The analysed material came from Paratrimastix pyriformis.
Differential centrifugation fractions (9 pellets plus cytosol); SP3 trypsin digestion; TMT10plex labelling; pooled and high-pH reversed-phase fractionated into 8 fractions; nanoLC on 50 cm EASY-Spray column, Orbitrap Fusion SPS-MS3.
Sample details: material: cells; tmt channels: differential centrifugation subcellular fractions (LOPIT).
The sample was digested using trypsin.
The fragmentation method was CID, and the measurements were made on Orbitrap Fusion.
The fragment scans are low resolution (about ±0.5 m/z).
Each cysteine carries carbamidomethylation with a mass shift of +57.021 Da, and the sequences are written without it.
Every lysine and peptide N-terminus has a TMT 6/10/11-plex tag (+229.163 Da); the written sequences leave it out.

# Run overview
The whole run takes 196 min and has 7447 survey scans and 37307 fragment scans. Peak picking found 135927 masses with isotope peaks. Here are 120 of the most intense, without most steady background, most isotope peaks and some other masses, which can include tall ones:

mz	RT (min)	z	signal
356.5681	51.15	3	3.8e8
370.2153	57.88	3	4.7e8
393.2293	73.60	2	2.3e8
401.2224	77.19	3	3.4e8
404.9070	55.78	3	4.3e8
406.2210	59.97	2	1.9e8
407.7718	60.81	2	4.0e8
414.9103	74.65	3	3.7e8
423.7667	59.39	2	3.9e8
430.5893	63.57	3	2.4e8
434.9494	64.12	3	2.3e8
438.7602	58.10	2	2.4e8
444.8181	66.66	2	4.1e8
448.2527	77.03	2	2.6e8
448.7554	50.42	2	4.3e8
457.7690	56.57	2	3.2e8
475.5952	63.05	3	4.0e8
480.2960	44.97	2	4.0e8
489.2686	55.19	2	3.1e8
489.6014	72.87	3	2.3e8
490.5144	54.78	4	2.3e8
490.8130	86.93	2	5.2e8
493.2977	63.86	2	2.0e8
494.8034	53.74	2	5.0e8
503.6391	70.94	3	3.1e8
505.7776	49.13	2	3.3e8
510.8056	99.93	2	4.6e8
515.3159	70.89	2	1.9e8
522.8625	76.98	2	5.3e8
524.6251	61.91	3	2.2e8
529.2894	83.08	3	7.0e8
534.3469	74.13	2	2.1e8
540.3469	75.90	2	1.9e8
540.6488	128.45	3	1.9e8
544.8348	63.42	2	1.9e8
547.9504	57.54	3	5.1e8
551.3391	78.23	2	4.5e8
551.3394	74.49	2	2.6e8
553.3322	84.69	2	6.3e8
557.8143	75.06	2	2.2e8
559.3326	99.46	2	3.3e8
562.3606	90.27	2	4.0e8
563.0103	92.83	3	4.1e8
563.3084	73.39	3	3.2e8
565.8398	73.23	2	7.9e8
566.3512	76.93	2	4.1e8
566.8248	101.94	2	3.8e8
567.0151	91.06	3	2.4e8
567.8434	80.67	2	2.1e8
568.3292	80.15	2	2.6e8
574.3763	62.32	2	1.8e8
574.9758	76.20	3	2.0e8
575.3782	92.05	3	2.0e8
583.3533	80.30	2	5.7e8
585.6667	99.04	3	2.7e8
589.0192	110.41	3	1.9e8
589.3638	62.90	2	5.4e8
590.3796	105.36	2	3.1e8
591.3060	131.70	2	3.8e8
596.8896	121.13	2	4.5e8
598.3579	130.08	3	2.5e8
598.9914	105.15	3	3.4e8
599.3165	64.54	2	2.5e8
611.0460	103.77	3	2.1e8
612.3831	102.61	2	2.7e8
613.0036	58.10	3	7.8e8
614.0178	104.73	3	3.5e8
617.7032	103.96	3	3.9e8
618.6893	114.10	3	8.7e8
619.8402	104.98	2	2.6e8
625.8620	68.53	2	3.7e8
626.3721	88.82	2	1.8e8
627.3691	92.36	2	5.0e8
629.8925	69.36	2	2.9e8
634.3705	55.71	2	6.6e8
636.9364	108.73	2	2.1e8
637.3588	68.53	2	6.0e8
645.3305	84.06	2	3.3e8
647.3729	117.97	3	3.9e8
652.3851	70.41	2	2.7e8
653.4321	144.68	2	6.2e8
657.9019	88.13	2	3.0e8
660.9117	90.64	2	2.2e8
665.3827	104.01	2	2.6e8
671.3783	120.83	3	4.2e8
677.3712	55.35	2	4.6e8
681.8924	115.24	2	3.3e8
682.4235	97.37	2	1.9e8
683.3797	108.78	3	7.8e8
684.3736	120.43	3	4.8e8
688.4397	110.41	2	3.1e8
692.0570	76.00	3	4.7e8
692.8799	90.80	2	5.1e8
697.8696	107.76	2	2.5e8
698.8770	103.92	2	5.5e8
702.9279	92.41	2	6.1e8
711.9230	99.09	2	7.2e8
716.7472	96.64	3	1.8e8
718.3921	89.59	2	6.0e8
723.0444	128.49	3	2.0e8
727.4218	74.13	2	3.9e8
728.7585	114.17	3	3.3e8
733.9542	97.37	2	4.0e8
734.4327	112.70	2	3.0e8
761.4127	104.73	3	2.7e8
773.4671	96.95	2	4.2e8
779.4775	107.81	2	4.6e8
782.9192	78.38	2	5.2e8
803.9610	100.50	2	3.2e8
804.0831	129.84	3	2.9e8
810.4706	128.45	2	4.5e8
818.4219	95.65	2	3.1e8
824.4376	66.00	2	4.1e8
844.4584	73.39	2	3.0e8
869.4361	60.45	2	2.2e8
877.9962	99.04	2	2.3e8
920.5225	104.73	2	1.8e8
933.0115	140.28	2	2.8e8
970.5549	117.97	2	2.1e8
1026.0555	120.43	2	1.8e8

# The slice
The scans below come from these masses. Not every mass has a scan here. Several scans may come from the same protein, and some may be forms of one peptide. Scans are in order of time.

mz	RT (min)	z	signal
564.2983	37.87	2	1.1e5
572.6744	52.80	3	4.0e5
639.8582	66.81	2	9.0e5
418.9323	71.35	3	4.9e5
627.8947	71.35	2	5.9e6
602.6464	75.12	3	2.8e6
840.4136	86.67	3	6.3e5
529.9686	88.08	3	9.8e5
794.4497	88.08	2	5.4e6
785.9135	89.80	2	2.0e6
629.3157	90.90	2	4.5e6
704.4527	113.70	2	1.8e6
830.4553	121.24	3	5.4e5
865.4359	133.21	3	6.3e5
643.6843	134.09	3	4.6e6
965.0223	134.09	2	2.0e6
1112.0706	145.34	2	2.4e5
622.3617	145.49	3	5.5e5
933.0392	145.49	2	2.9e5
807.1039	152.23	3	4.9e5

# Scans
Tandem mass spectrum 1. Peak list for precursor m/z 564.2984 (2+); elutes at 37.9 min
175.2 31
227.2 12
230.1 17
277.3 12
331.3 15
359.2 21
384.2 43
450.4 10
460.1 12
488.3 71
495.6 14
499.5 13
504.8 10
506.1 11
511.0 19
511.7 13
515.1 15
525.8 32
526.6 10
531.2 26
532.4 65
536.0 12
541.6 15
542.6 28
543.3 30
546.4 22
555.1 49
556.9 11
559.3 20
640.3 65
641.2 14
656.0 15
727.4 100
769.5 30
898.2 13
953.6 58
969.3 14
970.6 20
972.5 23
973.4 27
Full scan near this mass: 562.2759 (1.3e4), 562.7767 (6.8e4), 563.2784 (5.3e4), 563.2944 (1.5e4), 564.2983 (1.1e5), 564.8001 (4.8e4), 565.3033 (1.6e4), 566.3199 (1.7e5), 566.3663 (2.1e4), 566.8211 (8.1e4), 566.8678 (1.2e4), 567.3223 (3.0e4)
Match: EEAPAPER
Match confidence: highly likely, 85%
Source protein: PARP-type domain-containing protein (PAPYR_1744, A0ABQ8USX8)
Peak labels: 727.4 -> b5 | 488.3 -> b2 | 640.3 -> y6 | 953.6 -> b7 | 555.1 -> precursor-18^2+ | 384.2 -> y3-17 | 175.2 -> y1 | 769.5 -> y7 | 531.2 -> a3 | 359.2 -> b1 | 559.3 -> b3 | 331.3 -> a1 | 641.2 -> y6 isotope | 460.1 -> a2

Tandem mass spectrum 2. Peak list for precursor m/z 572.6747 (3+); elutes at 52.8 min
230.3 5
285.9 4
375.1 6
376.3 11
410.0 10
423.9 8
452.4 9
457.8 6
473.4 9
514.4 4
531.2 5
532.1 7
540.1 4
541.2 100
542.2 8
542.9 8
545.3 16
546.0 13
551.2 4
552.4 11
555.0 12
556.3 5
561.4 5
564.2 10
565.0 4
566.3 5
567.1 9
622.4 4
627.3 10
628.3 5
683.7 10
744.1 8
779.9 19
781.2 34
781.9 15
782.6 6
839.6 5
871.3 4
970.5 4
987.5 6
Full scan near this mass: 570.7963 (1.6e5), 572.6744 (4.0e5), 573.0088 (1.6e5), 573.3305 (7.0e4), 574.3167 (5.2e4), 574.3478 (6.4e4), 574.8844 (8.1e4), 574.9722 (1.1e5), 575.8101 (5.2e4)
Match: KCVGGEGPPK
Match confidence: highly likely, 95%
Source protein: PARP-type domain-containing protein (PAPYR_1744, A0ABQ8USX8)
Peak labels: 545.3 -> b6^2+ | 552.4 -> y3-18 | 376.3 -> y1 | 627.3 -> y4 | 473.4 -> y2 | 567.1 -> precursor-18^3+ | 452.4 -> b4^2+ | 423.9 -> b3^2+ | 556.3 -> y9-18^2+ | 628.3 -> y4 isotope | 622.4 -> b8^2+ | 285.9 -> y3^2+

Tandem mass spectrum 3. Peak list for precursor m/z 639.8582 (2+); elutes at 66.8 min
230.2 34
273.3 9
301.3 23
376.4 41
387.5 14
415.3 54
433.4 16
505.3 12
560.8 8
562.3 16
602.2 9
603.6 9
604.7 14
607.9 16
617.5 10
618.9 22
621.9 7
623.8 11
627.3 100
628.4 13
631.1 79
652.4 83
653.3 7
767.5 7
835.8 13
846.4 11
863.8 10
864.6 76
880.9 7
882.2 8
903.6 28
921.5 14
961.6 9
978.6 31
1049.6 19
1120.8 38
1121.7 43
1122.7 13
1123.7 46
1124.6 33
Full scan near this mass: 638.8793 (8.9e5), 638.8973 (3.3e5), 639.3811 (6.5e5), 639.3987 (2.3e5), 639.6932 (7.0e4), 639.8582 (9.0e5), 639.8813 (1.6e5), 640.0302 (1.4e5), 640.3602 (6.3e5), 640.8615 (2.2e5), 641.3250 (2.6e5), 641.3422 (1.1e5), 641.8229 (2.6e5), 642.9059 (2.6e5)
Match: ANPDFEK
Match confidence: almost certain, 99%
Source protein: FACT complex subunit (PAPYR_6501, A0ABQ8UM38)
Peak labels: 627.3 -> b4 | 652.4 -> y3 | 631.1 -> precursor-18^2+ | 864.6 -> y5 | 415.3 -> b2 | 376.4 -> y1 | 978.6 -> y6 | 903.6 -> b6 | 301.3 -> b1 | 628.4 -> b4 isotope | 505.3 -> y2 | 846.4 -> y5-18 | 961.6 -> y6-17 | 273.3 -> a1 | 767.5 -> y4 | 653.3 -> y3 isotope

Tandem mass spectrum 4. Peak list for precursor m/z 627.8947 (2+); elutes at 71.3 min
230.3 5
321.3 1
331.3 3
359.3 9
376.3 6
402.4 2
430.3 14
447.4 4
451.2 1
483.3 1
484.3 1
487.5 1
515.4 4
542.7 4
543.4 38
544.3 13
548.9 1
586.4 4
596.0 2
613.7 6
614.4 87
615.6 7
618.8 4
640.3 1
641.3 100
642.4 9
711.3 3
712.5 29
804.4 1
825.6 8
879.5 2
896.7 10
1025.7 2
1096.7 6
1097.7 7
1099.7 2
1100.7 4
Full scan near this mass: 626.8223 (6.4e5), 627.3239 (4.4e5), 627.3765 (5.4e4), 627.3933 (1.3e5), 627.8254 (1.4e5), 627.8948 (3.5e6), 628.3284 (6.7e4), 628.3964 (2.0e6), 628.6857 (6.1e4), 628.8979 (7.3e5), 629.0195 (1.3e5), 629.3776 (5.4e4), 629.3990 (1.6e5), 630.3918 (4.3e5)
Match: EALAPPAK
Match confidence: almost certain, 99%
Source protein: asparaginase (PAPYR_931, A0ABQ8UV37)
Peak labels: 641.3 -> y4 | 614.4 -> b4 | 543.4 -> b3 | 712.5 -> y5 | 430.3 -> b2 | 544.3 -> y3 | 896.7 -> y7 | 642.4 -> y4 isotope | 359.3 -> b1 or y1-17 | 825.6 -> y6 | 376.3 -> y1 | 586.4 -> a4 | 515.4 -> a3 | 618.8 -> precursor-18^2+ | 447.4 -> y2 | 331.3 -> a1 | 711.3 -> b5 | 402.4 -> a2

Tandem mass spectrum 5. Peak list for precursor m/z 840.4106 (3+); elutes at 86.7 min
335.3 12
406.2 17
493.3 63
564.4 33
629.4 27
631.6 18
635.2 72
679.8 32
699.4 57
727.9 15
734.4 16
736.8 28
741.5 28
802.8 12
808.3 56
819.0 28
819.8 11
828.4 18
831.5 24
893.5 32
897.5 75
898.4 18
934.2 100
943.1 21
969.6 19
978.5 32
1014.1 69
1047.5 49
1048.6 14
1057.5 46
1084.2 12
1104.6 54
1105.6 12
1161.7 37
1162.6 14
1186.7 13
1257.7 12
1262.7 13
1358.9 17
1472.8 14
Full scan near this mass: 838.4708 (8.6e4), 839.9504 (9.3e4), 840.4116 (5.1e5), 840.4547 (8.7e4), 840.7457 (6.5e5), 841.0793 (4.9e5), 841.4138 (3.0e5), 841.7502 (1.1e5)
Match: AQQALGVCEATGGPDTVAASACR
Match confidence: almost certain, 99%
Source protein: Uncharacterized protein (PAPYR_4550, A0ABQ8URY2)
Peak labels: 934.2 -> b17-18^2+ | 897.5 -> b7 | 635.2 -> y6 | 1014.1 -> b19^2+ | 493.3 -> y4 | 699.4 -> b12-18^2+ | 1104.6 -> y11 | 1047.5 -> y10 | 1057.5 -> b8 or b20^2+ | 1161.7 -> y12 | 564.4 -> y5 | 978.5 -> b18^2+ | 679.8 -> b11^2+ | 893.5 -> b16^2+ | 736.8 -> b13^2+ | 741.5 -> b5 | 629.4 -> b10^2+ | 943.1 -> b17^2+ | 969.6 -> b18-18^2+ | 631.6 -> y13^2+ | 898.4 -> b7 isotope | 406.2 -> y3 | 734.4 -> y7 | 727.9 -> b13-18^2+ | 1048.6 -> y10 isotope | 1162.6 -> y12 isotope | 1472.8 -> b13 | 1262.7 -> y13 | 1186.7 -> b9 | 1257.7 -> b10 | 1084.2 -> b21-18^2+ | 335.3 -> y2 | 1105.6 -> y11 isotope

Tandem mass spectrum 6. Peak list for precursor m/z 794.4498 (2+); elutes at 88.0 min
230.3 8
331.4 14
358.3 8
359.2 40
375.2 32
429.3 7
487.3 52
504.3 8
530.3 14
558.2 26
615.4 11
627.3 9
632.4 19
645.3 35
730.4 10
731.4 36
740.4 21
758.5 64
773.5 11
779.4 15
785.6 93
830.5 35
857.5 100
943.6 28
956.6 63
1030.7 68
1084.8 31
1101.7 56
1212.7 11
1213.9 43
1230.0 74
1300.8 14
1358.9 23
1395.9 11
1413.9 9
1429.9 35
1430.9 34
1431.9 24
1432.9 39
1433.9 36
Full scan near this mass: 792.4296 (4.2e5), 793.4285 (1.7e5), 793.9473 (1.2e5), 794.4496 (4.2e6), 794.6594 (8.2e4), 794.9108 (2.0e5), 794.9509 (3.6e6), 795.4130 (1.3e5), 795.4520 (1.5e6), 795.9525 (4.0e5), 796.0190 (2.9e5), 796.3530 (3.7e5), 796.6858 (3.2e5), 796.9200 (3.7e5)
Match: EQASLVVQESLR
Match confidence: almost certain, 99%
Source protein: FACT complex subunit (PAPYR_6501, A0ABQ8UM38)
Peak labels: 857.5 -> b6 | 785.6 -> precursor-18^2+ | 1030.7 -> y9 | 758.5 -> b5 | 956.6 -> b7 | 1101.7 -> y10 | 487.3 -> b2 | 359.2 -> b1 | 731.4 -> y6 | 645.3 -> b4 | 830.5 -> y7 | 375.2 -> y3 | 1084.8 -> b8 | 943.6 -> y8 | 558.2 -> b3 | 740.4 -> b5-18 | 632.4 -> y5 | 1300.8 -> b10 | 530.3 -> a3 | 615.4 -> y5-17 or y11^2+ | 1212.7 -> y11-17 | 1395.9 -> b11-18 | 730.4 -> a5 | 1413.9 -> b11 | 627.3 -> b4-18 | 504.3 -> y4 | 358.3 -> y3-17 | 429.3 -> b6^2+

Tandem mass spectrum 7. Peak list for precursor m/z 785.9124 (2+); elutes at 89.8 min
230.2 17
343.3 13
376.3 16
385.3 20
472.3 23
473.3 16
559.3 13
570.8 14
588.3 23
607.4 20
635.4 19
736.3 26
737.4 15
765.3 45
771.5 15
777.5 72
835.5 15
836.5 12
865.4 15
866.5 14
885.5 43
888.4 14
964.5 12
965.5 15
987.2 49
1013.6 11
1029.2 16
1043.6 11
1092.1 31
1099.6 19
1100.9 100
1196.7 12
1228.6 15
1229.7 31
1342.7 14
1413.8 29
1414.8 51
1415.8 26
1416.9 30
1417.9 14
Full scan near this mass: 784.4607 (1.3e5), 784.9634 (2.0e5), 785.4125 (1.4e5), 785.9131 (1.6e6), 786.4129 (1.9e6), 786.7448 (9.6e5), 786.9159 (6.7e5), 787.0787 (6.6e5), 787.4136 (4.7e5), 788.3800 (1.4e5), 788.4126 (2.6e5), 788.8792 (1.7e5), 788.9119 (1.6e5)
Match: IESFEECAK
Match confidence: almost certain, 99%
Source protein: Uncharacterized protein (PAPYR_4990, A0ABQ8UPC3)
Peak labels: 736.3 -> y4 | 472.3 -> b2 | 607.4 -> y3 | 1099.6 -> y7 | 376.3 -> y1 | 737.4 -> y4 isotope | 835.5 -> b5 | 1228.6 -> y8 | 865.4 -> y5 | 559.3 -> b3 | 343.3 -> b1 | 964.5 -> b6

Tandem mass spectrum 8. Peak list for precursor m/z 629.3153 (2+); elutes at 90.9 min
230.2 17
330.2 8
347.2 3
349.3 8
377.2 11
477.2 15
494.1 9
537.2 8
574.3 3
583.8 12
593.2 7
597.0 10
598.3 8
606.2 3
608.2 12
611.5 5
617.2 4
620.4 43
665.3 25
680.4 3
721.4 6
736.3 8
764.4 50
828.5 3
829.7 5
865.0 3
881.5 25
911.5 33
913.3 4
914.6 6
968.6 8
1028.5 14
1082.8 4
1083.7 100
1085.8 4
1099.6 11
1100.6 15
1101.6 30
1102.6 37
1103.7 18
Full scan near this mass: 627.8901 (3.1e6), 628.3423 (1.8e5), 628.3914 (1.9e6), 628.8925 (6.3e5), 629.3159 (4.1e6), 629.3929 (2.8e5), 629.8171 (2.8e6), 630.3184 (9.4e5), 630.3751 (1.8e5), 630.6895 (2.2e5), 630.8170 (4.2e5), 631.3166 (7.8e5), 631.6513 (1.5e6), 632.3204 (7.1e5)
Match: FCQVFGDR
Match confidence: almost certain, 99%
Source protein: Serine/threonine-protein phosphatase 2A 55 kDa regulatory subunit B (PAPYR_2024, A0ABQ8UQM3)
Peak labels: 1083.7 -> b7 | 764.4 -> b4 | 620.4 -> precursor-18^2+ | 911.5 -> b5 | 881.5 -> y7 | 665.3 -> b3 | 477.2 -> y4-17 | 377.2 -> b1 | 494.1 -> y4 | 537.2 -> b2 | 968.6 -> b6 | 330.2 -> y3-17 | 349.3 -> a1 | 593.2 -> y5 | 721.4 -> y6 | 347.2 -> y3

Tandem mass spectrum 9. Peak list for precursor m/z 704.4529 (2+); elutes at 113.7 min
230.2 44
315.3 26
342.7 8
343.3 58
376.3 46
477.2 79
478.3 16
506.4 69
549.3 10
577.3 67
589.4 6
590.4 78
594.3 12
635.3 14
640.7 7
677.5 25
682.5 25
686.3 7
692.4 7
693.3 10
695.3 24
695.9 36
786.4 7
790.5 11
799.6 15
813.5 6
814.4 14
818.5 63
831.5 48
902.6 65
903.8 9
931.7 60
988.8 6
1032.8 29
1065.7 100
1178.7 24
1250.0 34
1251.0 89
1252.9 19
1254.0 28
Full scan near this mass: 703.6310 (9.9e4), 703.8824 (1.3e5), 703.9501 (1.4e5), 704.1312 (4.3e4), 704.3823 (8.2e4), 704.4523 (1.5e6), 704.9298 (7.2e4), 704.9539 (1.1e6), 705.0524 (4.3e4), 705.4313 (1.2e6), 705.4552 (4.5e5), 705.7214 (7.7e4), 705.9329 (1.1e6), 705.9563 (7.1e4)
Match: LYAQLLTK
Match confidence: almost certain, 99%
Source protein: Uncharacterized protein (PAPYR_4550, A0ABQ8URY2)
Peak labels: 1065.7 -> y7 | 477.2 -> y2 | 590.4 -> y3 | 506.4 -> b2 | 577.3 -> b3 | 902.6 -> y6 | 818.5 -> b5 | 931.7 -> b6 | 343.3 -> b1 | 831.5 -> y5 | 376.3 -> y1 | 695.9 -> precursor-18^2+ | 1032.8 -> b7 | 315.3 -> a1 | 677.5 -> a4 | 814.4 -> y5-17 | 790.5 -> a5 | 549.3 -> a3 | 686.3 -> y4-17 | 813.5 -> y5-18

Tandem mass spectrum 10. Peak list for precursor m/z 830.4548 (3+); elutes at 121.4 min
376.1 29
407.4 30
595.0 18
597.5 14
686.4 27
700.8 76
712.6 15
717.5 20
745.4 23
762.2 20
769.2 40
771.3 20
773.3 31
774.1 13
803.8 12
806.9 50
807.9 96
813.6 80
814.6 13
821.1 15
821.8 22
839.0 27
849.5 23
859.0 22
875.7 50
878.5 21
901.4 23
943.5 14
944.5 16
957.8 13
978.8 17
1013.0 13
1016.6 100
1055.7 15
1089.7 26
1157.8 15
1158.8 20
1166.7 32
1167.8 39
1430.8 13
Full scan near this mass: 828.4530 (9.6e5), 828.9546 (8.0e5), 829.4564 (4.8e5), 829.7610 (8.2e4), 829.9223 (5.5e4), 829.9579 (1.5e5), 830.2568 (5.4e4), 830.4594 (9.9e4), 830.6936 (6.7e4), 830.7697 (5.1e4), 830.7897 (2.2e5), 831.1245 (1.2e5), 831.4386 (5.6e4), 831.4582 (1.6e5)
Match: ATLEEAGMRPDVDLWTVK
Match confidence: highly likely, 90%
Source protein: Phosphatidylinositol 3-kinase 1 (PAPYR_272, A0ABQ8UWS0)
Peak labels: 807.9 -> b13^2+ | 700.8 -> b11^2+ | 875.7 -> y5 | 773.3 -> b5 | 376.1 -> y1 | 1089.7 -> y7 | 745.4 -> y4-17 or a5 | 901.4 -> b7 | 859.0 -> y13^2+ | 762.2 -> y4 | 595.0 -> b9^2+ | 957.8 -> b15^2+

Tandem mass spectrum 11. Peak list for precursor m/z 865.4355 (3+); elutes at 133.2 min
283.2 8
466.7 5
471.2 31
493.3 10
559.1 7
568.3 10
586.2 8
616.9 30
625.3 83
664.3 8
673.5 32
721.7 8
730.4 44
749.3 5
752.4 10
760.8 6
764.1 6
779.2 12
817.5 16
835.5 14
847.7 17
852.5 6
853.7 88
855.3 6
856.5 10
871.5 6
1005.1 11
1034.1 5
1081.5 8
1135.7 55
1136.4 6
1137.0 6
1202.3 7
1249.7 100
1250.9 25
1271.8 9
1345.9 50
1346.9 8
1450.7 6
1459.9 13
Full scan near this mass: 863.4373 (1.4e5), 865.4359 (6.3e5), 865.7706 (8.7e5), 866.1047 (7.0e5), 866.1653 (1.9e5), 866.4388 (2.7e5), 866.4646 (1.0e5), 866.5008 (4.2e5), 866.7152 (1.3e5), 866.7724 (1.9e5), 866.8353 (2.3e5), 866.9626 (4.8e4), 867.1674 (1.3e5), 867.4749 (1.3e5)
Match: IDFFTPGQPIPAGM(+15.99)QYDPAQR
Match confidence: highly likely, 90%
Source protein: FACT complex subunit (PAPYR_6501, A0ABQ8UM38)
Peak labels: 1249.7 -> y11 | 853.7 -> b5 | 625.3 -> y11^2+ | 1135.7 -> b8 | 1345.9 -> b10 | 730.4 -> y13^2+ | 673.5 -> b10^2+ | 471.2 -> y4 | 835.5 -> b5-18 | 1459.9 -> y13 | 1005.1 -> b16^2+ | 752.4 -> b4 | 586.2 -> y5 | 1081.5 -> y9 | 664.3 -> b10-18^2+ | 1346.9 -> b10 isotope | 871.5 -> y16^2+ | 749.3 -> y6

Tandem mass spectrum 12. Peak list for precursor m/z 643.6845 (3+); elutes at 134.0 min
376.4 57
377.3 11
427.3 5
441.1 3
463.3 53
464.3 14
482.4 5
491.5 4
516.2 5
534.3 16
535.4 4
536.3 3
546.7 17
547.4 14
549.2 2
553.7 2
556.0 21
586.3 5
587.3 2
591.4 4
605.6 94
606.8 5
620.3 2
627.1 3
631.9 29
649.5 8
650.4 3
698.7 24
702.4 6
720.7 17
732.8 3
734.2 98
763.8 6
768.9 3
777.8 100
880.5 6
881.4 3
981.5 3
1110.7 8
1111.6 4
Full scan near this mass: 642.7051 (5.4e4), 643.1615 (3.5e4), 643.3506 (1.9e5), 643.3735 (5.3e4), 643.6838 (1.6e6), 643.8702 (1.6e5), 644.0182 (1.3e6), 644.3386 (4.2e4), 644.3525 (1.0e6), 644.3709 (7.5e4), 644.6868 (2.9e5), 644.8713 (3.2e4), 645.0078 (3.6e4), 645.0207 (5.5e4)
Match: DIQFFTEVADASK
Match confidence: almost certain, 99%
Source protein: FACT complex subunit (PAPYR_6501, A0ABQ8UM38)
Peak labels: 777.8 -> b12^2+ | 734.2 -> b11^2+ | 605.6 -> b8^2+ | 376.4 -> y1 | 463.3 -> y2 | 631.9 -> b9-18^2+ | 698.7 -> b10^2+ | 556.0 -> b7^2+ | 720.7 -> y5 | 546.7 -> b7-18^2+ | 534.3 -> y3 | 464.3 -> y2 isotope | 377.3 -> y1 isotope | 649.5 -> y4 | 1110.7 -> b7 | 880.5 -> b5 | 702.4 -> y5-18 | 586.3 -> b3 | 482.4 -> b6-18^2+ | 491.5 -> b6^2+ | 1111.6 -> b7 isotope | 535.4 -> y3 isotope | 981.5 -> b6 | 881.4 -> b5 isotope | 650.4 -> y4 isotope | 587.3 -> b3 isotope

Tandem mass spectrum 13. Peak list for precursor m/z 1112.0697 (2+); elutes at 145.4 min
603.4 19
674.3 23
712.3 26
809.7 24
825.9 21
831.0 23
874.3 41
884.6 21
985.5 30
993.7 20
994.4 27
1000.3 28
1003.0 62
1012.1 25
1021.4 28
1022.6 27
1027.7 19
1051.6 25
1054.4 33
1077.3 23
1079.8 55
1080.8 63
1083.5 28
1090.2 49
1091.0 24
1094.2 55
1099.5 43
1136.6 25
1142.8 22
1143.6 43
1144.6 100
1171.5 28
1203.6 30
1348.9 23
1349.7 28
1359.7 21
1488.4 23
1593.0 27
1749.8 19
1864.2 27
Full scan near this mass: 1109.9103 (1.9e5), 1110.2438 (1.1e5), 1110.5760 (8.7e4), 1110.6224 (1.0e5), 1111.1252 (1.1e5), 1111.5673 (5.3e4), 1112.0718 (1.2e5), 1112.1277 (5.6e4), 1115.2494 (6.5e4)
Match: ESGGATAAFSETPLAEWLR picked at isotope +1
Match confidence: more likely than not, 80%
Source protein: Phosphatidylinositol 3-kinase 1 (PAPYR_272, A0ABQ8UWS0), if the peptide is right
Peak labels: 874.3 -> b8 | 985.5 -> y8 | 1021.4 -> b9 | 1348.9 -> y11 | 674.3 -> y5 | 884.6 -> y7 | 603.4 -> y4

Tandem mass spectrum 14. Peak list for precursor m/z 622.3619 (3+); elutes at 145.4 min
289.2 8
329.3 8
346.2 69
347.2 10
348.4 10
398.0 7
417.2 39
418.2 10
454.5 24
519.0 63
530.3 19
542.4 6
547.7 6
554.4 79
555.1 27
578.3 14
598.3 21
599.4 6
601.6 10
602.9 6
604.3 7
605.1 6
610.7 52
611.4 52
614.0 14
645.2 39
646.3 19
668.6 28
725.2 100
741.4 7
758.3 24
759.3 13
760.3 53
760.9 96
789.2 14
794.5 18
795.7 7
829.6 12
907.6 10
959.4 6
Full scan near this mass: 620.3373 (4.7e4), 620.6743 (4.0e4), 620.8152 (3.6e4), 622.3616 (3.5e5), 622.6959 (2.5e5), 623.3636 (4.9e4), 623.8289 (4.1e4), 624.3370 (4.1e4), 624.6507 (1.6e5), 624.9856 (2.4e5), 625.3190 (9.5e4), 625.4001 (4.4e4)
Match: PTGLPVLEAIDLAGNR
Match confidence: almost certain, 99%
Source protein: Uncharacterized protein (PAPYR_4990, A0ABQ8UPC3)
Peak labels: 725.2 -> b12^2+ | 760.9 -> b13^2+ | 554.4 -> b9^2+ | 346.2 -> y3 | 519.0 -> b8^2+ | 610.7 -> b10^2+ | 645.2 -> y6 | 417.2 -> y4 | 668.6 -> b11^2+ | 454.5 -> b7^2+ | 758.3 -> y7 | 598.3 -> b4 | 530.3 -> y5 | 646.3 -> y6 isotope | 794.5 -> b6 | 789.2 -> b14^2+ | 759.3 -> y7 isotope | 907.6 -> b7 | 418.2 -> y4 isotope | 289.2 -> y2 | 741.4 -> y7-17 | 795.7 -> b6 isotope | 599.4 -> b4 isotope

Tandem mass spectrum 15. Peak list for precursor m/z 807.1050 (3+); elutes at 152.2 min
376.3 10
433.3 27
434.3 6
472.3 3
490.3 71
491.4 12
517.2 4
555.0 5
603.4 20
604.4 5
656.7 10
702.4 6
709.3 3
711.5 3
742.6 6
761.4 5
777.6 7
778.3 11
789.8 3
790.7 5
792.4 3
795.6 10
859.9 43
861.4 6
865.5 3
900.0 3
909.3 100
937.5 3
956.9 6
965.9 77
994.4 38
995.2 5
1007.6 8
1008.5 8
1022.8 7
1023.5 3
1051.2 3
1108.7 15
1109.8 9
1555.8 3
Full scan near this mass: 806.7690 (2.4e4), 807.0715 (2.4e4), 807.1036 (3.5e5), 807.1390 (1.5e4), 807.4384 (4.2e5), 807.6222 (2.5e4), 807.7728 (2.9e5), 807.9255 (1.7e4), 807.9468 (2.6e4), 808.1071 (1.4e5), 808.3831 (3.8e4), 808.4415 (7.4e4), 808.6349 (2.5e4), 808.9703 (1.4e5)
Match: ESAPFVFTPDYAYVLGGK
Match confidence: almost certain, 99%
Source protein: Phosphatidylinositol 3-kinase 1 (PAPYR_272, A0ABQ8UWS0)
Peak labels: 909.3 -> b14^2+ | 965.9 -> b15^2+ | 490.3 -> y3 | 994.4 -> b16^2+ | 433.3 -> y2 | 603.4 -> y4 | 1108.7 -> b8 | 491.4 -> y3 isotope | 778.3 -> b12^2+ | 656.7 -> y10^2+ | 376.3 -> y1 | 1109.8 -> b8 isotope | 1007.6 -> b7 | 742.6 -> b11^2+ | 434.3 -> y2 isotope | 702.4 -> y5 | 604.4 -> y4 isotope | 761.4 -> b5 | 517.2 -> b3 | 865.5 -> y6 | 472.3 -> y3-18 | 900.0 -> b14-18^2+

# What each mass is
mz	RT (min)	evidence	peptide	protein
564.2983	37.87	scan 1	EEAPAPER	PARP-type domain-containing protein (A0ABQ8USX8)
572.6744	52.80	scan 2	KCVGGEGPPK	PARP-type domain-containing protein (A0ABQ8USX8)
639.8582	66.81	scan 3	ANPDFEK	FACT complex subunit (A0ABQ8UM38)
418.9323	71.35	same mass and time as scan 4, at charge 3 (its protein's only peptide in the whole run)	EALAPPAK	asparaginase (A0ABQ8UV37) (rests on one peptide)
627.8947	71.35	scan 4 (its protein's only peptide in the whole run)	EALAPPAK	asparaginase (A0ABQ8UV37) (rests on one peptide)
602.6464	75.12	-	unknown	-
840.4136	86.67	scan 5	AQQALGVCEATGGPDTVAASACR	Uncharacterized protein (A0ABQ8URY2)
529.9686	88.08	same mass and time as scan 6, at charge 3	EQASLVVQESLR	FACT complex subunit (A0ABQ8UM38)
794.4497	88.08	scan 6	EQASLVVQESLR	FACT complex subunit (A0ABQ8UM38)
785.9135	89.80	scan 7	IESFEECAK	Uncharacterized protein (A0ABQ8UPC3)
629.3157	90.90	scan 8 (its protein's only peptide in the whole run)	FCQVFGDR	Serine/threonine-protein phosphatase 2A 55 kDa regulatory subunit B (A0ABQ8UQM3) (rests on one peptide)
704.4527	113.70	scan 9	LYAQLLTK	Uncharacterized protein (A0ABQ8URY2)
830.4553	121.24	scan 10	ATLEEAGMRPDVDLWTVK	Phosphatidylinositol 3-kinase 1 (A0ABQ8UWS0)
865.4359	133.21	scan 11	IDFFTPGQPIPAGM(+15.99)QYDPAQR	FACT complex subunit (A0ABQ8UM38)
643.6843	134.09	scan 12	DIQFFTEVADASK	FACT complex subunit (A0ABQ8UM38)
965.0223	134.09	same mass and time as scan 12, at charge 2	DIQFFTEVADASK	FACT complex subunit (A0ABQ8UM38)
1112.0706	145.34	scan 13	ESGGATAAFSETPLAEWLR picked at isotope +1 (uncertain)	Phosphatidylinositol 3-kinase 1 (A0ABQ8UWS0), if the peptide is right
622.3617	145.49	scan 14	PTGLPVLEAIDLAGNR	Uncharacterized protein (A0ABQ8UPC3)
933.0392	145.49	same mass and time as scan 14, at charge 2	PTGLPVLEAIDLAGNR	Uncharacterized protein (A0ABQ8UPC3)
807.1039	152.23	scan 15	ESAPFVFTPDYAYVLGGK	Phosphatidylinositol 3-kinase 1 (A0ABQ8UWS0)

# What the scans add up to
- Scans 1 and 2: 2 peptides of PARP-type domain-containing protein (PAPYR_1744, A0ABQ8USX8). These scans cover residues 89-98 and 107-114 of its 196 residues.
- Scans 3, 6, 11 and 12: 4 peptides of FACT complex subunit (PAPYR_6501, A0ABQ8UM38). These scans cover residues 72-92, 135-146, 248-260 and 384-390 of its 433 residues.
- Scans 5 and 9: 2 peptides of Uncharacterized protein (PAPYR_4550, A0ABQ8URY2). These scans cover residues 132-154 and 214-221 of its 512 residues.
- Scans 7 and 14: 2 peptides of Uncharacterized protein (PAPYR_4990, A0ABQ8UPC3). These scans cover residues 249-273 of its 430 residues.
- Scans 10 and 15: 2 peptides of Phosphatidylinositol 3-kinase 1 (PAPYR_272, A0ABQ8UWS0). These scans cover residues 886-903 and 1831-1848 of its 1939 residues. Scan 13 may belong here too.